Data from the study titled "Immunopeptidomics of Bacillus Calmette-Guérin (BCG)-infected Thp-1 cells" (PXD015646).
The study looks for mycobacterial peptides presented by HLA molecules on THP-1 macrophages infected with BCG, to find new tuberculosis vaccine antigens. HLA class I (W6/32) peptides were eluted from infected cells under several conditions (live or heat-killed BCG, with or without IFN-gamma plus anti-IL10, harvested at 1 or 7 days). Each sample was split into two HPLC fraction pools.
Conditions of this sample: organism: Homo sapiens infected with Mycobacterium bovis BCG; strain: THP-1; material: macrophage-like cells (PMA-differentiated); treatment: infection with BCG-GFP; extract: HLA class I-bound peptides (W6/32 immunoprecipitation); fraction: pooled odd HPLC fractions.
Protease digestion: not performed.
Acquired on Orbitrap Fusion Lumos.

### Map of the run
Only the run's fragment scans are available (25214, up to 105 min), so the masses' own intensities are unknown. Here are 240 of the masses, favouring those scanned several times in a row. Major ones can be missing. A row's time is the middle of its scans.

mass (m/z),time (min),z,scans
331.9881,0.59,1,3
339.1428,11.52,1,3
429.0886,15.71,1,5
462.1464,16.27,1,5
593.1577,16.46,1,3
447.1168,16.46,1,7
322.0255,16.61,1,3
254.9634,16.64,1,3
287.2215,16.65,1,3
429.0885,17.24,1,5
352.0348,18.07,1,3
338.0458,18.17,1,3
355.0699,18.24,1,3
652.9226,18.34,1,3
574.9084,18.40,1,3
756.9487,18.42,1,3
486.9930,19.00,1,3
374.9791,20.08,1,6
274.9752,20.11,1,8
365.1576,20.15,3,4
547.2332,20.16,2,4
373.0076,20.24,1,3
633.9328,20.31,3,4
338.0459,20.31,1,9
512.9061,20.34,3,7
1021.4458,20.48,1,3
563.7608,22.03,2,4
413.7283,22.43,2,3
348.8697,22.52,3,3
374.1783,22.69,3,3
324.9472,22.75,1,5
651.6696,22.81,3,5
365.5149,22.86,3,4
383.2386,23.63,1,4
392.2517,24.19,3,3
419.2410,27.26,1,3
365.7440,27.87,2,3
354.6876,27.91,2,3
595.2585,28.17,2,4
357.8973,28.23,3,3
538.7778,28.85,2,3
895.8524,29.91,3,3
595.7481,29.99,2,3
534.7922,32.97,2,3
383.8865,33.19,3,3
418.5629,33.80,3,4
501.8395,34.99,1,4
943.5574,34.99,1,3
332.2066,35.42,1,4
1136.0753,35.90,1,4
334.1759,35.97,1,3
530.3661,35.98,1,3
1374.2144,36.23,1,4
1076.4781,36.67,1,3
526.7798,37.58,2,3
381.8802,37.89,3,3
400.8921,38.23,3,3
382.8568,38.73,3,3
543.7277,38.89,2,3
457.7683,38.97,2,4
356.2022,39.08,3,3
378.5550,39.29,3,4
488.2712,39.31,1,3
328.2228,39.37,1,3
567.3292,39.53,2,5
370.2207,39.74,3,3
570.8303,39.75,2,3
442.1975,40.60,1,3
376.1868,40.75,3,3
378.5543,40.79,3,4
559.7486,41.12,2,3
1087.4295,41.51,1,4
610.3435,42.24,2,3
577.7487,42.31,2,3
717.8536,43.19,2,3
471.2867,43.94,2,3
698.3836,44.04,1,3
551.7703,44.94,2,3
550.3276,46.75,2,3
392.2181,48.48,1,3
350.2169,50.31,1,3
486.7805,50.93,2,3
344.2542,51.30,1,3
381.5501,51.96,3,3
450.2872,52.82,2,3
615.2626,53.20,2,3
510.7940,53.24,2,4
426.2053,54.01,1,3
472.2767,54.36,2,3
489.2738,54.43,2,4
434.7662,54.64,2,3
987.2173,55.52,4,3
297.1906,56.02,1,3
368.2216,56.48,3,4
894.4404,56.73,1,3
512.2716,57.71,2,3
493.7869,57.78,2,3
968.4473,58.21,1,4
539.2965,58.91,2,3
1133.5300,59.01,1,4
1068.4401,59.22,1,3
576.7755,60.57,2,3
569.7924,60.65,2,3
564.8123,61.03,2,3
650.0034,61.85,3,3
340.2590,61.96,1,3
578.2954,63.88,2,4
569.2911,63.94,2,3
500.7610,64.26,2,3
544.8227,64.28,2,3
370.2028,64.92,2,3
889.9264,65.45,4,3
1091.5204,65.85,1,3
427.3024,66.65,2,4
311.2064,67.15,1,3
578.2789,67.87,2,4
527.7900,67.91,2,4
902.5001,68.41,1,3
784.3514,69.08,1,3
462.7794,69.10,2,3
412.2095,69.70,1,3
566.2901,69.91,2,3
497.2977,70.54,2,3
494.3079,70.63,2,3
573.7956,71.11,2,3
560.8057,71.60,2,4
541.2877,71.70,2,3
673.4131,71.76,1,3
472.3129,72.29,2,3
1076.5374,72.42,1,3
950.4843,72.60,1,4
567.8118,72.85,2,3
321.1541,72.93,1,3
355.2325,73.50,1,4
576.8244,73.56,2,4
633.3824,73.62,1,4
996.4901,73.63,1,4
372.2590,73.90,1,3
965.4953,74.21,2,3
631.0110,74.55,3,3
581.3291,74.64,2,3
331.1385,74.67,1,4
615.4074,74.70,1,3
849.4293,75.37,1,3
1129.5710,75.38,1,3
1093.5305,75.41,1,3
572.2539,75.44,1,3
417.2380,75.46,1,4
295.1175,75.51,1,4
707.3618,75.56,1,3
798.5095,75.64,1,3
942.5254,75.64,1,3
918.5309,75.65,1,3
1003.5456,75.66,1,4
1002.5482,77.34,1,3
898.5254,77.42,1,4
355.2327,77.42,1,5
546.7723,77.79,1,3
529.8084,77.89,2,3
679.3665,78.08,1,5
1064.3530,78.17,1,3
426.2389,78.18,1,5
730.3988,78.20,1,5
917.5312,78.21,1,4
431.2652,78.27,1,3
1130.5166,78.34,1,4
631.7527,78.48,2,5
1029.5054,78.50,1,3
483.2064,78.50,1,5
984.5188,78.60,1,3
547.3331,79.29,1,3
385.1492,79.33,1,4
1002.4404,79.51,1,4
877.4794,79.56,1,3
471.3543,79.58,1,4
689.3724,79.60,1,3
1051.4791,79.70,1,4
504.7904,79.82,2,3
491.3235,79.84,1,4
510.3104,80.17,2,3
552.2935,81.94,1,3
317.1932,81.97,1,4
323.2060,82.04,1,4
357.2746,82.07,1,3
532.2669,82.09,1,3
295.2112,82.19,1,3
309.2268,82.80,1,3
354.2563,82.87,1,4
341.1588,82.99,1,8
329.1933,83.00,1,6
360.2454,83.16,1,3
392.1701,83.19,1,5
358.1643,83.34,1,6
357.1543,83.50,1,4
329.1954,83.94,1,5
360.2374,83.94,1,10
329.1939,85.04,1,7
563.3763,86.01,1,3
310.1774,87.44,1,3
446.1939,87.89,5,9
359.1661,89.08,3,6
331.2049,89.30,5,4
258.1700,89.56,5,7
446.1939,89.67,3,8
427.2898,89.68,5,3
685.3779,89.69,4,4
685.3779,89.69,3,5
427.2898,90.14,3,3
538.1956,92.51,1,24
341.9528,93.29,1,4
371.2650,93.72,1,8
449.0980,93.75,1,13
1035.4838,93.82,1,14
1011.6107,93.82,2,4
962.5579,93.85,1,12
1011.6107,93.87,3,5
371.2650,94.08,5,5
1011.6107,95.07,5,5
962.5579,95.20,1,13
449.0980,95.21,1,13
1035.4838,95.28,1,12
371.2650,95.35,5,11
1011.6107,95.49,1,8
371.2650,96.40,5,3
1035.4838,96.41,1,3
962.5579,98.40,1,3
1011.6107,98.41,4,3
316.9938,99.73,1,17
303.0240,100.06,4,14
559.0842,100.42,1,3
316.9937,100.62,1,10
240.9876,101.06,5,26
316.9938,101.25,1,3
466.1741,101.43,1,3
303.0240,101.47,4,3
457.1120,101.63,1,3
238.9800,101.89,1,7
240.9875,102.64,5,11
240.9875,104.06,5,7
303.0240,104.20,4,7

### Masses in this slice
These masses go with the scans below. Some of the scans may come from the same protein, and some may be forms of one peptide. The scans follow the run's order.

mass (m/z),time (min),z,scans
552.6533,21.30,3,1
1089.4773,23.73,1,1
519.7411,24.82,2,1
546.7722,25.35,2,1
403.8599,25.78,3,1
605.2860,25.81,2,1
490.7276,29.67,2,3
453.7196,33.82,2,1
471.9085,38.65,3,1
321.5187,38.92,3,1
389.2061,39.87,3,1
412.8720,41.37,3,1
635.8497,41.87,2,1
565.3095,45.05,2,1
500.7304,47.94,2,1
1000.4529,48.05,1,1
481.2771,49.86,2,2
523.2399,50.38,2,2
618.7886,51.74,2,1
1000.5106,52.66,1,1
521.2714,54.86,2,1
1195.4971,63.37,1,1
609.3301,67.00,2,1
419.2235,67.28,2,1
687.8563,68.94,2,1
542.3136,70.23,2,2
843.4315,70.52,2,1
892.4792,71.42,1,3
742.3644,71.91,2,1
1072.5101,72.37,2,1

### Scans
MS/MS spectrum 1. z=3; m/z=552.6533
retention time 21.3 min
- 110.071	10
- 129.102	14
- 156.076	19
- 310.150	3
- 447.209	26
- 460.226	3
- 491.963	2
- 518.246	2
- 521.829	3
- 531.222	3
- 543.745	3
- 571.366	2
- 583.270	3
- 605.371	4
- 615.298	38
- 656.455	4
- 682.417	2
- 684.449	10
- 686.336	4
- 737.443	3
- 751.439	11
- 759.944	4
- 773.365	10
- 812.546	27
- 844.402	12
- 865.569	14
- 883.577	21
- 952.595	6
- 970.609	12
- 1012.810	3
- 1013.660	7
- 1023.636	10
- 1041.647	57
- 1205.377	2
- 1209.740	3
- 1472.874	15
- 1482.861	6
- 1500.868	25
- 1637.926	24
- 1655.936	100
Hits:
1. KRSKALKASAPAPGHH 0.99
Annotation: 110.07 [H immonium] | 156.08 [y_1] | 447.21 [y_4] | 460.23 [PAPGH internal] | 518.25 [y_5] | 571.37 [b_5] | 605.37 [b_12^2] | 615.30 [y_6] | 656.46 [a_6] | 682.42 [b_14^2] | 684.45 [b_6] | 686.34 [y_7] | 773.37 [y_8] | 812.55 [b_7] | 844.40 [y_9] | 865.57 [b_8-18] | 883.58 [b_8] | 952.60 [b_9-18] | 970.61 [b_9] | 1013.66 [a_10] | 1023.64 [b_10-18] | 1041.65 [b_10] | 1209.74 [b_12] | 1472.87 [a_15] | 1482.86 [b_15-18] | 1500.87 [b_15] | 1655.94 [precursor]

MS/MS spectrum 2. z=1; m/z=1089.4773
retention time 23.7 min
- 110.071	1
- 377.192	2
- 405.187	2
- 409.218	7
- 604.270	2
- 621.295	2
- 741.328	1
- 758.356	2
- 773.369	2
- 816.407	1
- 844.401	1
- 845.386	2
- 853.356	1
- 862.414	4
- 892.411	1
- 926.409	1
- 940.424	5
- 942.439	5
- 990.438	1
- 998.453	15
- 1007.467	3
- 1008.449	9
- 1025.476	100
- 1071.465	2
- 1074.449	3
Hits:
1. M[Oxidation]PSHPDRAY 0.90
Annotation: 110.07 [H immonium] | 405.19 [b_4-64] | 409.22 [y_3] | 604.27 [y_5-17] | 621.30 [y_5] | 741.33 [y_6-17] | 758.36 [y_6] | 773.37 [b_7-64] | 844.40 [b_8-64] | 845.39 [y_7] | 942.44 [y_8] | 1025.48 [precursor-64] | 1071.47 [precursor-18]

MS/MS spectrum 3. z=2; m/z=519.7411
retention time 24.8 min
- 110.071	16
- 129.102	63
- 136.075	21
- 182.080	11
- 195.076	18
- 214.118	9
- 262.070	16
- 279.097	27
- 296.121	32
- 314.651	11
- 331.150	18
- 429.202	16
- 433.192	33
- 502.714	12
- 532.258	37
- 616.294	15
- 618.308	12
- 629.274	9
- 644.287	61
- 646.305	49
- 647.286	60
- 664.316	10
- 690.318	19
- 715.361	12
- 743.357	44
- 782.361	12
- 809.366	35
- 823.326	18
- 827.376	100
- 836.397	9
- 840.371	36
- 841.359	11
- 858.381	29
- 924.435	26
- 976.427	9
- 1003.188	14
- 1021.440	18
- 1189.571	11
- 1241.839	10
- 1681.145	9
Hits:
1. NPHTGHVNY 0.99
Annotation: 110.07 [H immonium] | 136.08 [Y immonium] | 182.08 [y_1] | 195.08 [b_2-17] | 214.12 [VN internal] | 279.10 [y_2-17] | 296.12 [y_2] | 331.15 [b_3-18] | 429.20 [b_8^2] | 433.19 [HTGH internal] | 616.29 [a_6] | 644.29 [b_6] | 690.32 [y_6] | 715.36 [a_7] | 743.36 [b_7] | 809.37 [y_7-18] | 827.38 [y_7] | 840.37 [b_8-17] | 924.44 [y_8]

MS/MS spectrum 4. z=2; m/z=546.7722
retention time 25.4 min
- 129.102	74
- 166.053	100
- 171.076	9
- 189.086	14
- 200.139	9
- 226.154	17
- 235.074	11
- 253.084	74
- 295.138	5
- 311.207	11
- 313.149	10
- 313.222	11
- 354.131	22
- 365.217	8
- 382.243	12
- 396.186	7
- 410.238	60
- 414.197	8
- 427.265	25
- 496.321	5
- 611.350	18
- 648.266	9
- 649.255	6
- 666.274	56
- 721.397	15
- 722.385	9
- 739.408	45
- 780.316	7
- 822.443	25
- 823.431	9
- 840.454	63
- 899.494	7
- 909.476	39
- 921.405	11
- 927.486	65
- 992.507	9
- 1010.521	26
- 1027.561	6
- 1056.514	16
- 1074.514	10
Hits:
1. KALNPSQTSM[Oxidation] 0.99
Annotation: 166.05 [y_1] | 189.09 [y_2-64] | 200.14 [b_2] | 235.07 [y_2-18] | 253.08 [y_2] | 295.14 [PSQ-18 internal] | 313.15 [PSQ internal] | 313.22 [b_3] | 354.13 [y_3] | 410.24 [b_4-17] | 414.20 [PSQT internal] | 427.27 [b_4] | 611.35 [b_6] | 648.27 [y_6-18] | 666.27 [y_6] | 721.40 [b_7-18] | 722.39 [b_7-17] | 739.41 [b_7] | 780.32 [y_7] | 822.44 [b_8-18] | 823.43 [b_8-17] | 840.45 [b_8] | 899.49 [a_9] | 909.48 [b_9-18] | 927.49 [b_9]

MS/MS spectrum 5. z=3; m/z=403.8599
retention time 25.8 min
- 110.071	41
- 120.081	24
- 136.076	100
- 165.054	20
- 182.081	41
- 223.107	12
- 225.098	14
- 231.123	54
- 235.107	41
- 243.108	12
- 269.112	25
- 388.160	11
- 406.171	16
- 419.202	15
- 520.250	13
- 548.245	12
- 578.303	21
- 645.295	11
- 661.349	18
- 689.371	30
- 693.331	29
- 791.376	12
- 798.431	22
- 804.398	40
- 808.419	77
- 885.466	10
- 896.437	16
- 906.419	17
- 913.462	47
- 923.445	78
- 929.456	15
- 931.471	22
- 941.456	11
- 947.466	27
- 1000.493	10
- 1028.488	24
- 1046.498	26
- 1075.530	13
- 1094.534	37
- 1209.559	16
Hits:
1. DFREQKHSY 0.99
Annotation: 110.07 [H immonium] | 120.08 [F immonium] | 136.08 [Y immonium] | 182.08 [y_1] | 225.10 [HS internal] | 235.11 [a_2] | 269.11 [y_2] | 388.16 [y_3-18] | 406.17 [y_3] | 419.20 [b_3] | 520.25 [a_4] | 548.25 [b_4] | 645.30 [y_5-17] | 804.40 [b_6] | 913.46 [a_7] | 923.45 [b_7-18] | 929.46 [y_7-18] | 941.46 [b_7] | 947.47 [y_7] | 1000.49 [a_8] | 1028.49 [b_8] | 1094.53 [y_8] | 1209.56 [precursor]

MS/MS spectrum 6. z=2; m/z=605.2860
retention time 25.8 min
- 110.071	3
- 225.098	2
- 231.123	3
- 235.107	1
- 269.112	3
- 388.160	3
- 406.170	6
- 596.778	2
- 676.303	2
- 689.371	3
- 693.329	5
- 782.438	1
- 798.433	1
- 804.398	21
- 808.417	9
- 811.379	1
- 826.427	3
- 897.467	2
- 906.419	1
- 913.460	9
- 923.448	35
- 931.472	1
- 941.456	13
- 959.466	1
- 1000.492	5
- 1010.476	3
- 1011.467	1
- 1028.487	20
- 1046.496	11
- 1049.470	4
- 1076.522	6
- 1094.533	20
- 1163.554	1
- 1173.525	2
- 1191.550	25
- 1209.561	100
The same neutral mass as scan 5, in a different charge state and at about the same time. Recurring here: scan 5's b_6, b_7, b_8, y_2, y_3 and y_8.
Hits:
1. DFREQKHSY 0.99
Annotation: 110.07 [H immonium] | 225.10 [HS internal] | 235.11 [a_2] | 269.11 [y_2] | 388.16 [y_3-18] | 406.17 [y_3] | 676.30 [b_5] | 804.40 [b_6] | 913.46 [a_7] | 923.45 [b_7-18] | 941.46 [b_7] | 1000.49 [a_8] | 1010.48 [b_8-18] | 1011.47 [b_8-17] | 1028.49 [b_8] | 1076.52 [y_8-18] | 1094.53 [y_8] | 1209.56 [precursor]

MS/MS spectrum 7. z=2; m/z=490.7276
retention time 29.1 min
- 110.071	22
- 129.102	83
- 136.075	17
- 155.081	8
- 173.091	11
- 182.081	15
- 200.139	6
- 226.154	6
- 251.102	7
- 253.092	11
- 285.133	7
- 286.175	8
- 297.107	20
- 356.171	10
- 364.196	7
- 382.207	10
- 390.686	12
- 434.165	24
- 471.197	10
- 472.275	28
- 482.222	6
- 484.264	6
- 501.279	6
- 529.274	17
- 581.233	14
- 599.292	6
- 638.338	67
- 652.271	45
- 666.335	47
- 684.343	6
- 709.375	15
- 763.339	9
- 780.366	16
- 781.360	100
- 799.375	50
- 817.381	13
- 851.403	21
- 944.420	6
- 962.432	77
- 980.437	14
Hits:
1. EAKAFHDY 0.99
Annotation: 110.07 [H immonium] | 136.08 [Y immonium] | 173.09 [a_2] | 182.08 [y_1] | 200.14 [AK internal] | 253.09 [HD internal] | 285.13 [FH internal] | 297.11 [y_2] | 356.17 [AFH internal] | 382.21 [b_4-18] | 390.69 [y_6^2] | 434.17 [y_3] | 471.20 [AFHD internal] | 484.26 [KAFH internal] | 529.27 [b_5-18] | 581.23 [y_4] | 652.27 [y_5] | 666.34 [b_6-18] | 684.34 [b_6] | 763.34 [y_6-17] | 780.37 [y_6] | 781.36 [b_7-18] | 799.38 [b_7] | 851.40 [y_7]

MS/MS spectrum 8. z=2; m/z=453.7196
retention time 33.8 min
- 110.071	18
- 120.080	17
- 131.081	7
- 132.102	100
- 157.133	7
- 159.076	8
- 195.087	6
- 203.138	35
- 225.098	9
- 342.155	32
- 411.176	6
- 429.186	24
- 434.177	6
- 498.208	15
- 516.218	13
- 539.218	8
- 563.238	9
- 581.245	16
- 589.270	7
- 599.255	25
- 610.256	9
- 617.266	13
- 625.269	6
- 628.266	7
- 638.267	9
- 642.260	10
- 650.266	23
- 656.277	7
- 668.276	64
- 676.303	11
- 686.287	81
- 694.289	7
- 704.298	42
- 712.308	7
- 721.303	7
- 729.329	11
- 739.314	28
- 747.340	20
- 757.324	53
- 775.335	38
Hits:
1. FGHSSTSAL 0.99
Annotation: 110.07 [H immonium] | 120.08 [F immonium] | 131.08 [SA-28 internal] | 132.10 [y_1] | 159.08 [SA internal] | 195.09 [GH internal] | 203.14 [y_2] | 225.10 [HS internal] | 342.16 [b_3] | 411.18 [b_4-18] | 429.19 [b_4] | 498.21 [b_5-18] | 516.22 [b_5] | 589.27 [a_6] | 599.26 [b_6-18] | 617.27 [b_6] | 676.30 [a_7] | 686.29 [b_7-18] | 704.30 [b_7] | 747.34 [a_8] | 757.32 [b_8-18] | 775.34 [b_8]

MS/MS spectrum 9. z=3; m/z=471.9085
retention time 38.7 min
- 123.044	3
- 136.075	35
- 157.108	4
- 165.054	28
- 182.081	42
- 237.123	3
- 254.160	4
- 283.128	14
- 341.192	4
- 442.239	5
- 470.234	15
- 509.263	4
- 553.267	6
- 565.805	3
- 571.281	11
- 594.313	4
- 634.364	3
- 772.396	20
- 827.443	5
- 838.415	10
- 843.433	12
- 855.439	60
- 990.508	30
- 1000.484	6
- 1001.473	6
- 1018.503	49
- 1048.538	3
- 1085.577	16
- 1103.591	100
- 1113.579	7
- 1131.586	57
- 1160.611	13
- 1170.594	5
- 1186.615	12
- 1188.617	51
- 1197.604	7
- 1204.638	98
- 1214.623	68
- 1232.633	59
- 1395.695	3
Hits:
1. RPSETAGRYITY 0.99
Annotation: 136.08 [Y immonium] | 182.08 [y_1] | 254.16 [b_2] | 283.13 [y_2] | 341.19 [b_3] | 442.24 [a_4] | 470.23 [b_4] | 553.27 [b_5-18] | 571.28 [b_5] | 772.40 [y_6] | 827.44 [a_8] | 838.42 [b_8-17] | 843.43 [y_7] | 855.44 [b_8] | 990.51 [a_9] | 1000.48 [b_9-18] | 1001.47 [b_9-17] | 1018.50 [b_9] | 1103.59 [a_10] | 1113.58 [b_10-18] | 1131.59 [b_10] | 1204.64 [a_11] | 1214.62 [b_11-18] | 1232.63 [b_11]

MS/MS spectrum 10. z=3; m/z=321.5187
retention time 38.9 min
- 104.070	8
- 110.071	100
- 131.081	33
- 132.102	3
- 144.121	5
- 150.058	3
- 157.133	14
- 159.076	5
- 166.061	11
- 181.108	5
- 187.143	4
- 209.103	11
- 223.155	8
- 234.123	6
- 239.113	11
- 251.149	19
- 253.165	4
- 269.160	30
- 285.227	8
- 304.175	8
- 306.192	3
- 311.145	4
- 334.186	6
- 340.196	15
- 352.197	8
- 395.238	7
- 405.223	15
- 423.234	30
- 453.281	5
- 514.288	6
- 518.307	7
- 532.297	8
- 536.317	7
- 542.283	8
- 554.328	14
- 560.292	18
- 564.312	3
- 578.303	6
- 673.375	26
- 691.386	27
Hits:
1. SAIHTIAHL 0.99
Annotation: 110.07 [H immonium] | 131.08 [a_2] | 132.10 [y_1] | 159.08 [b_2] | 181.11 [AH-28 internal] | 209.10 [AH internal] | 239.11 [HT internal] | 251.15 [y_2-18] | 269.16 [y_2] | 334.19 [IHT-18 internal] | 340.20 [y_3] | 352.20 [IHT internal] | 423.23 [AIHT internal] | 453.28 [y_4] | 536.32 [y_5-18] | 554.33 [y_5] | 673.38 [y_6-18] | 691.39 [y_6]

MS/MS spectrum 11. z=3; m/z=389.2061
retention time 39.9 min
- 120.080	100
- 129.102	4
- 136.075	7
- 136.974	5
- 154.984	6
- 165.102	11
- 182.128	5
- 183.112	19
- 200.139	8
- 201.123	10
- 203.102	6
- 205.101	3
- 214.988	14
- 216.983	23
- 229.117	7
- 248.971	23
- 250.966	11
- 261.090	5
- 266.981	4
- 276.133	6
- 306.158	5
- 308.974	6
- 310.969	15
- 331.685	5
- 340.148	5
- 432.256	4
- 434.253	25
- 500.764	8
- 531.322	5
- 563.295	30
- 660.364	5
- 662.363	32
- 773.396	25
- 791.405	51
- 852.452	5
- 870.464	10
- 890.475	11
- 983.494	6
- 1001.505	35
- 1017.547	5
Hits:
1. FQVEVEKRM 0.99
Annotation: 120.08 [F immonium] | 201.12 [VE-28 internal] | 229.12 [VE internal] | 276.13 [b_2] | 306.16 [y_2] | 331.69 [y_5^2] | 434.25 [y_3] | 500.76 [y_8-18^2] | 563.30 [y_4] | 662.36 [y_5] | 773.40 [y_6-18] | 791.41 [y_6] | 890.48 [y_7] | 1001.51 [y_8-17]

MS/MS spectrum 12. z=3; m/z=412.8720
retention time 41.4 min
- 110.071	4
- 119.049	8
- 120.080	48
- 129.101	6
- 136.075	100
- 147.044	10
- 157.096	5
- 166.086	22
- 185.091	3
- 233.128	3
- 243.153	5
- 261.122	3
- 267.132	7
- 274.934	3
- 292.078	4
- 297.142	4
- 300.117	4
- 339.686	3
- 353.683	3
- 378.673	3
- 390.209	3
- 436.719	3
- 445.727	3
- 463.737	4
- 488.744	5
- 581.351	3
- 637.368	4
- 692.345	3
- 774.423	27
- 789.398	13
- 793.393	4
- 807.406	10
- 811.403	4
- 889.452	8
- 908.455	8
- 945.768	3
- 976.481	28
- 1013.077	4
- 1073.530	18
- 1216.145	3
Hits:
1. YPSDHRITTF 0.99
Annotation: 110.07 [H immonium] | 120.08 [F immonium] | 136.08 [Y immonium] | 157.10 [PS-28 internal] | 166.09 [y_1] | 185.09 [PS internal] | 233.13 [a_2] | 261.12 [b_2] | 267.13 [y_2] | 300.12 [PSD internal] | 378.67 [b_6^2] | 436.72 [y_7-17^2] | 488.74 [y_8^2] | 637.37 [y_5] | 774.42 [y_6] | 889.45 [y_7] | 976.48 [y_8] | 1073.53 [y_9]

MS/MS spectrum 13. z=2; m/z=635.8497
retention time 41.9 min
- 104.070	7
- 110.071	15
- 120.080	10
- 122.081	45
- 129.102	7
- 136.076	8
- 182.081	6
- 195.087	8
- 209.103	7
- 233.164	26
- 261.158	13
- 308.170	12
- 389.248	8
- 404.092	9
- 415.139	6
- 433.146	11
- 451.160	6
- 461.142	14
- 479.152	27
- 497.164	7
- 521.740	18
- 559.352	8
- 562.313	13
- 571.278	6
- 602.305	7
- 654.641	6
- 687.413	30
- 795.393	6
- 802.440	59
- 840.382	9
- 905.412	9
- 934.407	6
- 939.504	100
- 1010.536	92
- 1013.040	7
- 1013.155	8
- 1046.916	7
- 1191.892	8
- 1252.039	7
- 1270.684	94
Hits:
1. FLAHDQAVRTL 0.99
Annotation: 110.07 [H immonium] | 120.08 [F immonium] | 209.10 [AH internal] | 233.16 [a_2] | 261.16 [b_2] | 389.25 [y_3] | 559.35 [y_5] | 562.31 [y_10^2] | 687.41 [y_6] | 802.44 [y_7] | 939.50 [y_8] | 1010.54 [y_9] | 1270.68 [precursor]

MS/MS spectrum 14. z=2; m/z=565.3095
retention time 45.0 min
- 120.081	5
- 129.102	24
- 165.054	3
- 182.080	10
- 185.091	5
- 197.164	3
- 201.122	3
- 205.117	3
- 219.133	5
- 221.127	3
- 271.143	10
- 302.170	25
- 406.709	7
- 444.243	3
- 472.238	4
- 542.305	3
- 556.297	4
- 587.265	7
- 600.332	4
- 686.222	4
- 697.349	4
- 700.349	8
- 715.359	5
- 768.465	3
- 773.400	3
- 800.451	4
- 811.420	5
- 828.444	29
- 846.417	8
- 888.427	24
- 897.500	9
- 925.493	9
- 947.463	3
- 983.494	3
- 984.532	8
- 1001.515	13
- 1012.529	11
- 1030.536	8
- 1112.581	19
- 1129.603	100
Hits:
1. KLDDKDLPSV 0.99
Annotation: 205.12 [y_2] | 302.17 [y_3] | 444.24 [a_4] | 472.24 [b_4] | 556.30 [precursor-18^2] | 600.33 [b_5] | 697.35 [b_6-18] | 715.36 [b_6] | 773.40 [y_7] | 800.45 [a_7] | 811.42 [b_7-17] | 828.44 [b_7] | 888.43 [y_8] | 897.50 [a_8] | 925.49 [b_8] | 983.49 [y_9-18] | 984.53 [a_9] | 1001.52 [y_9] | 1012.53 [b_9] | 1129.60 [precursor]

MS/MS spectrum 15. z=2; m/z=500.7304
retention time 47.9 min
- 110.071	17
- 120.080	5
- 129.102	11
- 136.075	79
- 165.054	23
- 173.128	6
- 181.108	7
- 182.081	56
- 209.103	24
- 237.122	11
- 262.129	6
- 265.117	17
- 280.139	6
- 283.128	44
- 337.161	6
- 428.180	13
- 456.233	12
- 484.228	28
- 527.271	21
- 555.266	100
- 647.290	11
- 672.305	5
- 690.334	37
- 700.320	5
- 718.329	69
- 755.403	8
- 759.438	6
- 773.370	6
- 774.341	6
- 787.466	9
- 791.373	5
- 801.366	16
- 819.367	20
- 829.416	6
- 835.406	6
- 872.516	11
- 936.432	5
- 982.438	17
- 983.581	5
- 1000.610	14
Hits:
1. HAAGFAYTY 0.99
Annotation: 110.07 [H immonium] | 120.08 [F immonium] | 136.08 [Y immonium] | 181.11 [a_2] | 182.08 [y_1] | 209.10 [b_2] | 262.13 [b_3-18] | 265.12 [y_2-18] | 280.14 [b_3] | 283.13 [y_2] | 337.16 [b_4] | 428.18 [y_3-18] | 456.23 [a_5] | 484.23 [b_5] | 527.27 [a_6] | 555.27 [b_6] | 690.33 [a_7] | 700.32 [b_7-18] | 718.33 [b_7] | 774.34 [y_7-18] | 801.37 [b_8-18]

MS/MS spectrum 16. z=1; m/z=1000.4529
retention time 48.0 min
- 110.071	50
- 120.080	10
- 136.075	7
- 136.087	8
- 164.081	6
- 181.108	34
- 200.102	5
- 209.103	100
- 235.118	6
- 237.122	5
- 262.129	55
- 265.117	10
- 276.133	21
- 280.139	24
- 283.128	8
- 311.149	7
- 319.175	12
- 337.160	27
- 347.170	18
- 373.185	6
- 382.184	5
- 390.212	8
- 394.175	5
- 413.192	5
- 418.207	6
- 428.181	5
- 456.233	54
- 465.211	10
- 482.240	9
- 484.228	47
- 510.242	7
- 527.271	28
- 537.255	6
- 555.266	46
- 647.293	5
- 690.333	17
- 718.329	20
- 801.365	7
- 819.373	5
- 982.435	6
The same neutral mass as scan 15, in a different charge state and at about the same time. The peaks in common include that scan's b_2, b_3, b_4, b_5, b_6, b_7 and y_2.
Hits:
1. HAAGFAYTY 0.99
Annotation: 110.07 [H immonium] | 120.08 [F immonium] | 136.08 [Y immonium] | 181.11 [a_2] | 200.10 [AAG internal] | 209.10 [b_2] | 265.12 [y_2-18] | 276.13 [AGF internal] | 280.14 [b_3] | 283.13 [y_2] | 337.16 [b_4] | 347.17 [AAGF internal] | 428.18 [y_3-18] | 456.23 [a_5] | 484.23 [b_5] | 527.27 [a_6] | 537.26 [b_6-18] | 555.27 [b_6] | 690.33 [a_7] | 718.33 [b_7] | 801.37 [b_8-18] | 819.37 [b_8] | 982.44 [precursor-18]

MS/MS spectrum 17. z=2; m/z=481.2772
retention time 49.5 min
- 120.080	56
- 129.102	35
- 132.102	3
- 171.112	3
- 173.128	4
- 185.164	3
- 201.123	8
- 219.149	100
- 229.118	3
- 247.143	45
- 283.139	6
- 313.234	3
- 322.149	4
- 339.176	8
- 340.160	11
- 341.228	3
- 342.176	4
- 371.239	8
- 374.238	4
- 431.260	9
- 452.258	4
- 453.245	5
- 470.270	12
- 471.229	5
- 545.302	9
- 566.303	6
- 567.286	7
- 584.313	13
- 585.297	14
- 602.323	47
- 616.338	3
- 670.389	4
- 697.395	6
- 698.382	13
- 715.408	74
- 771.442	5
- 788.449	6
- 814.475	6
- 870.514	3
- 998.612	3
Hits:
1. FVIGNGKNL 0.99
Annotation: 120.08 [F immonium] | 132.10 [y_1] | 171.11 [IG internal] | 219.15 [a_2] | 229.12 [y_2-17] | 247.14 [b_2] | 342.18 [IGNG internal] | 374.24 [y_3] | 431.26 [y_4] | 545.30 [y_5] | 585.30 [y_6-17] | 602.32 [y_6] | 698.38 [y_7-17] | 715.41 [y_7] | 814.48 [y_8]

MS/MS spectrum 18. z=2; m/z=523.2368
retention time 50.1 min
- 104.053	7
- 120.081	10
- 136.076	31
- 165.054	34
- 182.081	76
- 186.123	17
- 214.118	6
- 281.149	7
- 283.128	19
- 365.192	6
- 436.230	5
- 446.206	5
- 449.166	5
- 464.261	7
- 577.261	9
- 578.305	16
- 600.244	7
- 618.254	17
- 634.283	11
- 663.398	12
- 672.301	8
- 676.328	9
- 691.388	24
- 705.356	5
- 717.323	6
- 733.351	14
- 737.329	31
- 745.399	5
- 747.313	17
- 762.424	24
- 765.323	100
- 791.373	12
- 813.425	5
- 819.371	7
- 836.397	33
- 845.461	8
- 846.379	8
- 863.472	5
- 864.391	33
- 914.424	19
Hits:
1. MGKEGDFVY 0.99
Annotation: 104.05 [M immonium] | 120.08 [F immonium] | 136.08 [Y immonium] | 182.08 [y_1] | 186.12 [GK internal] | 281.15 [y_2] | 446.21 [b_4] | 449.17 [EGDF internal] | 600.24 [b_6-18] | 618.25 [b_6] | 737.33 [a_7] | 747.31 [b_7-18] | 765.32 [b_7] | 836.40 [a_8] | 846.38 [b_8-18] | 864.39 [b_8] | 914.42 [y_8]
Probably mixed in: NVIHNLATY (2+), giving 214.12 [b_2] | 283.13 [y_2] | 464.26 [b_4] | 578.31 [b_5] | 691.39 [b_6] | 762.42 [b_7] | 863.47 [b_8]

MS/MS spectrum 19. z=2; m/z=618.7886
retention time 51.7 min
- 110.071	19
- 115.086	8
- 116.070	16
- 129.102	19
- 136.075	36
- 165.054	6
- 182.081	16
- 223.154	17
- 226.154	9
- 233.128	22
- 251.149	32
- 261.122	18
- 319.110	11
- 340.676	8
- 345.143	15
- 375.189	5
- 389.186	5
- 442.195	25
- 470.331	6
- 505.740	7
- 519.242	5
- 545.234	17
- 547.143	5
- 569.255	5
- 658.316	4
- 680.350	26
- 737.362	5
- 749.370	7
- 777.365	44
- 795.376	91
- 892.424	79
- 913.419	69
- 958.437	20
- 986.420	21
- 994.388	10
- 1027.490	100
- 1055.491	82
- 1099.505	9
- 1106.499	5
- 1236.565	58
Hits:
1. HLKWDDPYY 0.99
Annotation: 110.07 [H immonium] | 136.08 [Y immonium] | 182.08 [y_1] | 223.15 [a_2] | 233.13 [PY-28 internal] | 251.15 [b_2] | 261.12 [PY internal] | 340.68 [b_5^2] | 345.14 [y_2] | 389.19 [b_6-18^2] | 442.20 [y_3] | 519.24 [b_8-18^2] | 545.23 [KWDD internal] | 680.35 [b_5] | 777.37 [b_6-18] | 795.38 [b_6] | 892.42 [b_7] | 986.42 [y_7] | 1027.49 [a_8] | 1055.49 [b_8] | 1099.51 [y_8] | 1236.57 [precursor]

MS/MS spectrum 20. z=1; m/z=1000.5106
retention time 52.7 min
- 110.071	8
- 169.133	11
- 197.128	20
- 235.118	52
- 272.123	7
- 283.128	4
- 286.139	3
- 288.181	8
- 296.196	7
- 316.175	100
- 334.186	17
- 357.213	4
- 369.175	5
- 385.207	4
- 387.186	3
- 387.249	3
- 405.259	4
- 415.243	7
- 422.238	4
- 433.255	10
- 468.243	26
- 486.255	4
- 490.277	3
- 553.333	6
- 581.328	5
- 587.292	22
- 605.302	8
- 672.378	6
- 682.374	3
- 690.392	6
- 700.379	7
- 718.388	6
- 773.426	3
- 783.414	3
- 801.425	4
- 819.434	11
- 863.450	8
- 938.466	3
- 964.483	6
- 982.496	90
Hits:
1. HPVVGDLTY 0.99
Annotation: 110.07 [H immonium] | 169.13 [PV-28 internal] | 197.13 [PV internal] | 235.12 [b_2] | 272.12 [VGD internal] | 283.13 [y_2] | 286.14 [GDL internal] | 296.20 [PVV internal] | 334.19 [b_3] | 385.21 [VGDL internal] | 387.19 [GDLT internal] | 405.26 [a_4] | 415.24 [b_4-18] | 433.26 [b_4] | 468.24 [PVVGD internal] | 490.28 [b_5] | 581.33 [PVVGDL internal] | 587.29 [b_6-18] | 605.30 [b_6] | 690.39 [a_7] | 700.38 [b_7-18] | 718.39 [b_7] | 801.43 [b_8-18] | 819.43 [b_8] | 863.45 [y_8] | 982.50 [precursor-18]

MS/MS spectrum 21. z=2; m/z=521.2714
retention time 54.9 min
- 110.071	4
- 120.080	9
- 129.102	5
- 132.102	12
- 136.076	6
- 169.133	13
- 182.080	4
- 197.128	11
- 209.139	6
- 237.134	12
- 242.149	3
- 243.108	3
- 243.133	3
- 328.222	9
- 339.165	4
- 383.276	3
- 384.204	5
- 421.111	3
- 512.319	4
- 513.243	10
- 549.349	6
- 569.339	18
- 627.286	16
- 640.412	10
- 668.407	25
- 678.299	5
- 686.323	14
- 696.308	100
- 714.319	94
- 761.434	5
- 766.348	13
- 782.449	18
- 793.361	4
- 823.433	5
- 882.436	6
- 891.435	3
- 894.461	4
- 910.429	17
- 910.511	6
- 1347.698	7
Hits:
1. HVFENSPVL 0.99
Annotation: 110.07 [H immonium] | 120.08 [F immonium] | 132.10 [y_1] | 169.13 [PV-28 internal] | 197.13 [PV internal] | 209.14 [a_2] | 237.13 [b_2] | 328.22 [y_3] | 384.20 [b_3] | 513.24 [b_4] | 627.29 [b_5] | 686.32 [a_6] | 696.31 [b_6-18] | 714.32 [b_6] | 793.36 [b_7-18] | 910.43 [b_8]

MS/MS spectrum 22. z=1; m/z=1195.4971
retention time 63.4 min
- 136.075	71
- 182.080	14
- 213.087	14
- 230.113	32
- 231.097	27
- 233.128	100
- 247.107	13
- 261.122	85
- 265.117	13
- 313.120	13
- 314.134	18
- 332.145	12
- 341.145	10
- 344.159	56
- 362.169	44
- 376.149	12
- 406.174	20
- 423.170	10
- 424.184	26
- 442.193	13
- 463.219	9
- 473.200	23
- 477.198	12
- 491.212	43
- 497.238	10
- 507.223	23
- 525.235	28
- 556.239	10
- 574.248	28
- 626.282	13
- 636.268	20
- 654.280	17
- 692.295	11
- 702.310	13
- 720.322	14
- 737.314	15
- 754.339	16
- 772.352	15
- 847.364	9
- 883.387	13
Hits:
1. YPYTETQMY 0.99
Annotation: 136.08 [Y immonium] | 182.08 [y_1] | 213.09 [TE-18 internal] | 230.11 [TQ internal] | 231.10 [TE internal] | 233.13 [a_2] | 247.11 [YT-18 internal] | 261.12 [b_2] | 265.12 [YT internal] | 313.12 [y_2] | 314.13 [TET-18 internal] | 332.15 [TET internal] | 344.16 [PYT-18 internal] | 362.17 [PYT internal] | 423.17 [y_3-18] | 424.18 [b_3] | 491.21 [PYTE internal] | 497.24 [a_4] | 507.22 [b_4-18] | 525.24 [b_4] | 626.28 [a_5] | 636.27 [b_5-18] | 654.28 [b_5] | 720.32 [PYTETQ internal] | 737.31 [b_6-18] | 883.39 [b_7]

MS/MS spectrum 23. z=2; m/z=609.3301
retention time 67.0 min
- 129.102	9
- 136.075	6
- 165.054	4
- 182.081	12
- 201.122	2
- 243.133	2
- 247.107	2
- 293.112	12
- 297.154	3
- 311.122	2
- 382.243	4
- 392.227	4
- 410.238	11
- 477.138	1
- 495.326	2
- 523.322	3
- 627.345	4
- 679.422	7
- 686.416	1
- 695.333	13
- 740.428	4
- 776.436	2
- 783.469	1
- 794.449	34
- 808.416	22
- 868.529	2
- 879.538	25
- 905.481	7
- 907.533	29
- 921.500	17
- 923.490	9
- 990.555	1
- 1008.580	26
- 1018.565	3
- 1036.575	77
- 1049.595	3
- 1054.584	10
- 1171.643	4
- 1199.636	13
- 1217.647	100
Hits:
1. [Gln->pyro-Glu]-QGKLLRDLEY 0.99
Annotation: 136.08 [Y immonium] | 182.08 [y_1] | 243.13 [LE internal] | 293.11 [y_2-18] | 297.15 [b_3] | 311.12 [y_2] | 382.24 [a_4] | 392.23 [b_4-18] | 410.24 [b_4] | 495.33 [a_5] | 523.32 [b_5] | 679.42 [b_6] | 695.33 [y_5] | 776.44 [b_7-18] | 794.45 [b_7] | 808.42 [y_6] | 879.54 [a_8] | 907.53 [b_8] | 921.50 [y_7] | 1008.58 [a_9] | 1018.57 [b_9-18] | 1036.58 [b_9] | 1049.60 [y_8] | 1217.65 [precursor]

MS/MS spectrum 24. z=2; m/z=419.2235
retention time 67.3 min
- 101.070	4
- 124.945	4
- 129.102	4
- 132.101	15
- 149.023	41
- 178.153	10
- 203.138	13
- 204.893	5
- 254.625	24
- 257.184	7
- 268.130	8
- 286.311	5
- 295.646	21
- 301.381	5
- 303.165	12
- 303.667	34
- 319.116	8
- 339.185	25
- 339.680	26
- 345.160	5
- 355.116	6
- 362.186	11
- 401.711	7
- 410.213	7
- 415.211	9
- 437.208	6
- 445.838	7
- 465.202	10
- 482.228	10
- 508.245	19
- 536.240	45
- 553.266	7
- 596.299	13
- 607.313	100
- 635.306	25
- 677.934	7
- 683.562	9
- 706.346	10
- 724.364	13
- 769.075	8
Hits: no reliable match

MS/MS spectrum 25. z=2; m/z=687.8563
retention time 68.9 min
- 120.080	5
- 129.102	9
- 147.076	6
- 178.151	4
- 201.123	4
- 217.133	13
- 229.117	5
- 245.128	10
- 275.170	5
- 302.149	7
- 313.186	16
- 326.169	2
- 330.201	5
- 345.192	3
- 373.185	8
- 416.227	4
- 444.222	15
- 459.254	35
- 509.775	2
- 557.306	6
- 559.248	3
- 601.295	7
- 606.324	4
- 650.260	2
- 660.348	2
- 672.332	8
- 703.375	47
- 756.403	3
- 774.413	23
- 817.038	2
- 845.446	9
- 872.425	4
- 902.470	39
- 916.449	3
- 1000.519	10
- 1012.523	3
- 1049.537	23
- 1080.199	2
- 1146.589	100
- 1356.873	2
Hits:
1. LDPFGAAPFPSKQ 0.99
Annotation: 120.08 [F immonium] | 147.08 [y_1] | 201.12 [a_2] | 217.13 [PF-28 internal] | 229.12 [b_2] | 245.13 [PF internal] | 275.17 [y_2] | 302.15 [PFG internal] | 313.19 [PSK internal] | 326.17 [b_3] | 373.19 [PFGA internal] | 444.22 [PFGAA internal] | 459.25 [y_4] | 557.31 [PFPSK internal] | 601.30 [b_6] | 606.32 [y_5] | 672.33 [b_7] | 703.38 [y_6] | 756.40 [y_7-18] | 774.41 [y_7] | 845.45 [y_8] | 902.47 [y_9] | 916.45 [b_9] | 1049.54 [y_10] | 1146.59 [y_11]

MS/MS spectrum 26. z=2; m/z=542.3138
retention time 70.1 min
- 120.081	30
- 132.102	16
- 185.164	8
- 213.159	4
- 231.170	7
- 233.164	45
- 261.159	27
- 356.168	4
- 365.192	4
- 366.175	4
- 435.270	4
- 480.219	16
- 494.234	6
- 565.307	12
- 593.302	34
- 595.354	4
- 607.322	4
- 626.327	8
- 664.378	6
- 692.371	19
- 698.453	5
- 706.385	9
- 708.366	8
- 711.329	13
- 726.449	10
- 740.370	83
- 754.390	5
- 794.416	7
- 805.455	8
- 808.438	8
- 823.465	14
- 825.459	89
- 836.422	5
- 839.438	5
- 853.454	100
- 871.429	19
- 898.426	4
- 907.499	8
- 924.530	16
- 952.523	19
Hits:
1. FLVEHNLVL 0.99
Annotation: 120.08 [F immonium] | 132.10 [y_1] | 213.16 [y_2-18] | 231.17 [y_2] | 233.16 [a_2] | 261.16 [b_2] | 365.19 [HNL internal] | 366.18 [VEH internal] | 480.22 [VEHN internal] | 494.23 [EHNL internal] | 595.35 [y_5] | 626.33 [b_5] | 706.39 [y_6-18] | 740.37 [b_6] | 805.46 [y_7-18] | 823.47 [y_7] | 825.46 [a_7] | 836.42 [b_7-17] | 853.45 [b_7] | 924.53 [a_8] | 952.52 [b_8]

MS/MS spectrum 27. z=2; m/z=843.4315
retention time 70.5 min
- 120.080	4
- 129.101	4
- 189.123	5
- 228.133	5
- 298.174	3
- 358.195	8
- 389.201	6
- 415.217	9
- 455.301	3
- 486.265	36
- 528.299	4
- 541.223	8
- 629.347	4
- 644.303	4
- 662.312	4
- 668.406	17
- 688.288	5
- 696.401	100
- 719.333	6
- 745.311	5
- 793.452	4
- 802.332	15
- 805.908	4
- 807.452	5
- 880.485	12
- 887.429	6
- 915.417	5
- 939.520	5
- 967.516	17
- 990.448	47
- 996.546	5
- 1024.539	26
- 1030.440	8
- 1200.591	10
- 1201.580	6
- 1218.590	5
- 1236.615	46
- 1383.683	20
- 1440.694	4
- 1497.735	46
Hits:
1. RSLEPLPSSGPDFGGLG 0.99
Annotation: 120.08 [F immonium] | 189.12 [y_2] | 228.13 [y_3-18] | 298.17 [LPS internal] | 486.27 [b_4] | 541.22 [PSSGPD internal] | 644.30 [y_7-18] | 662.31 [y_7] | 668.41 [a_6] | 696.40 [b_6] | 719.33 [y_8] | 793.45 [b_7] | 805.91 [b_16^2] | 880.49 [b_8] | 939.52 [a_9] | 967.52 [b_9] | 990.45 [y_11] | 996.55 [a_10] | 1024.54 [b_10] | 1200.59 [y_13] | 1236.62 [b_12] | 1383.68 [b_13] | 1440.69 [b_14] | 1497.74 [b_15]

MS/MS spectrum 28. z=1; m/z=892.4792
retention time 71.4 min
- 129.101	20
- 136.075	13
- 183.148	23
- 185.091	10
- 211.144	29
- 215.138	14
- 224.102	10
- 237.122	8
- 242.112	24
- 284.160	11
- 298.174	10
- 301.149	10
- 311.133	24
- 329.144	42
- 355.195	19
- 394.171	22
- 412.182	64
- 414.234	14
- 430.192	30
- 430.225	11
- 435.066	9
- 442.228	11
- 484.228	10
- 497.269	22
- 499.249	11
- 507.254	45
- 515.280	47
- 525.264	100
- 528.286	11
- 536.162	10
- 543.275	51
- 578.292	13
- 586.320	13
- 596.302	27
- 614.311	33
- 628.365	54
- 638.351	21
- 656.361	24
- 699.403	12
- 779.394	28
Hits:
1. IPSGSTLAF 0.99
Annotation: 183.15 [a_2] | 211.14 [b_2] | 224.10 [PSG-18 internal] | 237.12 [y_2] | 242.11 [PSG internal] | 298.17 [b_3] | 329.14 [PSGS internal] | 355.20 [b_4] | 414.23 [a_5] | 430.19 [PSGST internal] | 442.23 [b_5] | 515.28 [a_6] | 525.26 [b_6-18] | 543.28 [b_6] | 628.37 [a_7] | 638.35 [b_7-18] | 656.36 [b_7] | 779.39 [y_8]

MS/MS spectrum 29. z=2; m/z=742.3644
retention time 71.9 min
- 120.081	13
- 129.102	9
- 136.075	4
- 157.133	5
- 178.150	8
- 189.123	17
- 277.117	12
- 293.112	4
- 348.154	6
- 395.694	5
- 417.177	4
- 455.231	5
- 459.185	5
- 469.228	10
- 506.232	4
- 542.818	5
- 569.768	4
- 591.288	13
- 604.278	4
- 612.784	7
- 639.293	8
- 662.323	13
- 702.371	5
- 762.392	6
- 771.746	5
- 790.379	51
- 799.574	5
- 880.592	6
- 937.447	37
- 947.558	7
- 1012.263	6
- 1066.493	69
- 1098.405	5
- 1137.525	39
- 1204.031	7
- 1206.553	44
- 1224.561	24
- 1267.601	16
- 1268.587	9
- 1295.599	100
Hits:
1. GRDYVAQFEASALG 0.99
Annotation: 120.08 [F immonium] | 136.08 [Y immonium] | 189.12 [y_2] | 277.12 [FE internal] | 348.15 [FEA internal] | 395.69 [b_7^2] | 469.23 [b_8^2] | 591.29 [b_5] | 612.78 [b_11^2] | 639.29 [b_12-18^2] | 662.32 [b_6] | 762.39 [a_7] | 790.38 [b_7] | 937.45 [b_8] | 1066.49 [b_9] | 1137.53 [b_10] | 1206.55 [b_11-18] | 1224.56 [b_11] | 1267.60 [a_12] | 1295.60 [b_12]

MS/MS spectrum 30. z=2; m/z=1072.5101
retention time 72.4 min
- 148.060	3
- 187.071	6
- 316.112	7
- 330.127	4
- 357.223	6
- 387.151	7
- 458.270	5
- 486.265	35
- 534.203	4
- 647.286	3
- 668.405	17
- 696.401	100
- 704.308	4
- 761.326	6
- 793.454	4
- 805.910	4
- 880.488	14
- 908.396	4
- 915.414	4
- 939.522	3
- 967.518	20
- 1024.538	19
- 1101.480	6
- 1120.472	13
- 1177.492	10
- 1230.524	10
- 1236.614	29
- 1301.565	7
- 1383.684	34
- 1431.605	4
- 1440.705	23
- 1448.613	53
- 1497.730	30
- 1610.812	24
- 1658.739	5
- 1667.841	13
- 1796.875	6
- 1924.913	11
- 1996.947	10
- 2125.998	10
Compared with scan 27, the neutral mass is about 458.16 Da heavier. The peaks in common include that scan's b_8, b_9, b_10, b_12, b_13, b_14, b_15 and b_16^2. Shifted by that mass: scan 27's y_2 to 647.29 (y_6 here), y_7 to 1120.47 (y_11 here), y_8 to 1177.49 (y_12 here), y_11 to 1448.61 (y_15 here), y_13 to 1658.74 (y_17 here).
Hits:
1. RSLEPLPSSGPDFGGLGEEAE 0.99
Annotation: 148.06 [y_1] | 187.07 [GE internal] | 316.11 [GEE internal] | 330.13 [y_3-18] | 357.22 [b_3] | 387.15 [GEEA internal] | 458.27 [a_4] | 486.27 [b_4] | 534.20 [y_5] | 647.29 [y_6] | 668.41 [a_6] | 696.40 [b_6] | 704.31 [y_7] | 761.33 [y_8] | 793.45 [b_7] | 805.91 [b_16^2] | 880.49 [b_8] | 908.40 [y_9] | 939.52 [a_9] | 967.52 [b_9] | 1024.54 [b_10] | 1120.47 [y_11] | 1177.49 [y_12] | 1236.61 [b_12] | 1383.68 [b_13] | 1440.71 [b_14] | 1448.61 [y_15] | 1497.73 [b_15] | 1610.81 [b_16] | 1658.74 [y_17] | 1667.84 [b_17] | 1796.88 [b_18] | 1996.95 [b_20]

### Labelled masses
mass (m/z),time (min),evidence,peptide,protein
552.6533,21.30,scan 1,KRSKALKASAPAPGHH,ATP5MJ
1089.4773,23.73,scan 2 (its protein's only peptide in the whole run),M[Oxidation]PSHPDRAY,TNFSF13 (rests on one peptide)
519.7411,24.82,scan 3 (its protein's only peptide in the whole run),NPHTGHVNY,MAGT1 (rests on one peptide)
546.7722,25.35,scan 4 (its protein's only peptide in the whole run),KALNPSQTSM[Oxidation],SIGLEC14 (rests on one peptide)
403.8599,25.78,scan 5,DFREQKHSY,GTF3C2
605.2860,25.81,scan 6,DFREQKHSY,GTF3C2
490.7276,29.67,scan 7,EAKAFHDY,SSBP2 (or a close relative)
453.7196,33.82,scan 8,FGHSSTSAL,HUWE1
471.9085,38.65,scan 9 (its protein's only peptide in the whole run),RPSETAGRYITY,POLR2E (rests on one peptide)
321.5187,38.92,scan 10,SAIHTIAHL,CYBB
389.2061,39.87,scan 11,FQVEVEKRM,FAM111A
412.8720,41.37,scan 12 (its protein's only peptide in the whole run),YPSDHRITTF,HOXA1 (rests on one peptide)
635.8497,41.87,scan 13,FLAHDQAVRTL,GTF3C2
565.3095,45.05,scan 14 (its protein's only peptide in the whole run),KLDDKDLPSV,MED15 (rests on one peptide)
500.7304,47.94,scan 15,HAAGFAYTY,FAM111A
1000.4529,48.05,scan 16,HAAGFAYTY,FAM111A
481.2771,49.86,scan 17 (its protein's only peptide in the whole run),FVIGNGKNL,NSDHL (rests on one peptide)
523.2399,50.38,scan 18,MGKEGDFVY,SASH1
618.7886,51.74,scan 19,HLKWDDPYY,ARHGAP1
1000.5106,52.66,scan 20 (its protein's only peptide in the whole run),HPVVGDLTY,RPUSD1 (rests on one peptide)
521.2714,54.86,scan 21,HVFENSPVL,SASH1
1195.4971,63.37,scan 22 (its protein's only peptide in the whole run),YPYTETQMY,RFX3 (rests on one peptide)
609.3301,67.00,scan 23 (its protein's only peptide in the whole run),[Gln->pyro-Glu]-QGKLLRDLEY,TRIM26 (rests on one peptide)
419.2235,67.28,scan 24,unknown,-
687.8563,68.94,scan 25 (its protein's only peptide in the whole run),LDPFGAAPFPSKQ,BMP2KL (or a close relative) (rests on one peptide)
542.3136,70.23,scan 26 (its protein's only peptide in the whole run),FLVEHNLVL,KDM3A (rests on one peptide)
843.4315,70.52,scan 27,RSLEPLPSSGPDFGGLG,SAMM50
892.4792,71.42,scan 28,IPSGSTLAF,GSDMD
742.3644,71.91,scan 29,GRDYVAQFEASALG,"APOA1 of Bos taurus, a contaminant"
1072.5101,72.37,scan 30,RSLEPLPSSGPDFGGLGEEAE,SAMM50

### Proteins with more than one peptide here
- Scans 5, 6 and 13: 2 peptides of General transcription factor 3C polypeptide 2 (GTF3C2, Q8WUA4, Homo sapiens). These scans cover residues 316-324 and 609-619 of its 911 residues.
- Scans 11, 15 and 16: 2 peptides of Serine protease FAM111A (FAM111A, Q96PZ2, Homo sapiens). These scans cover residues 264-272 and 556-564 of its 611 residues.
- Scans 18 and 21: 2 peptides of SAM and SH3 domain-containing protein 1 (SASH1, O94885, Homo sapiens). These scans cover residues 292-300 and 428-436 of its 1247 residues.
- Scans 27 and 30: 2 peptides of Sorting and assembly machinery component 50 homolog (SAMM50, Q9Y512, Homo sapiens). These scans cover residues 7-27 of its 469 residues.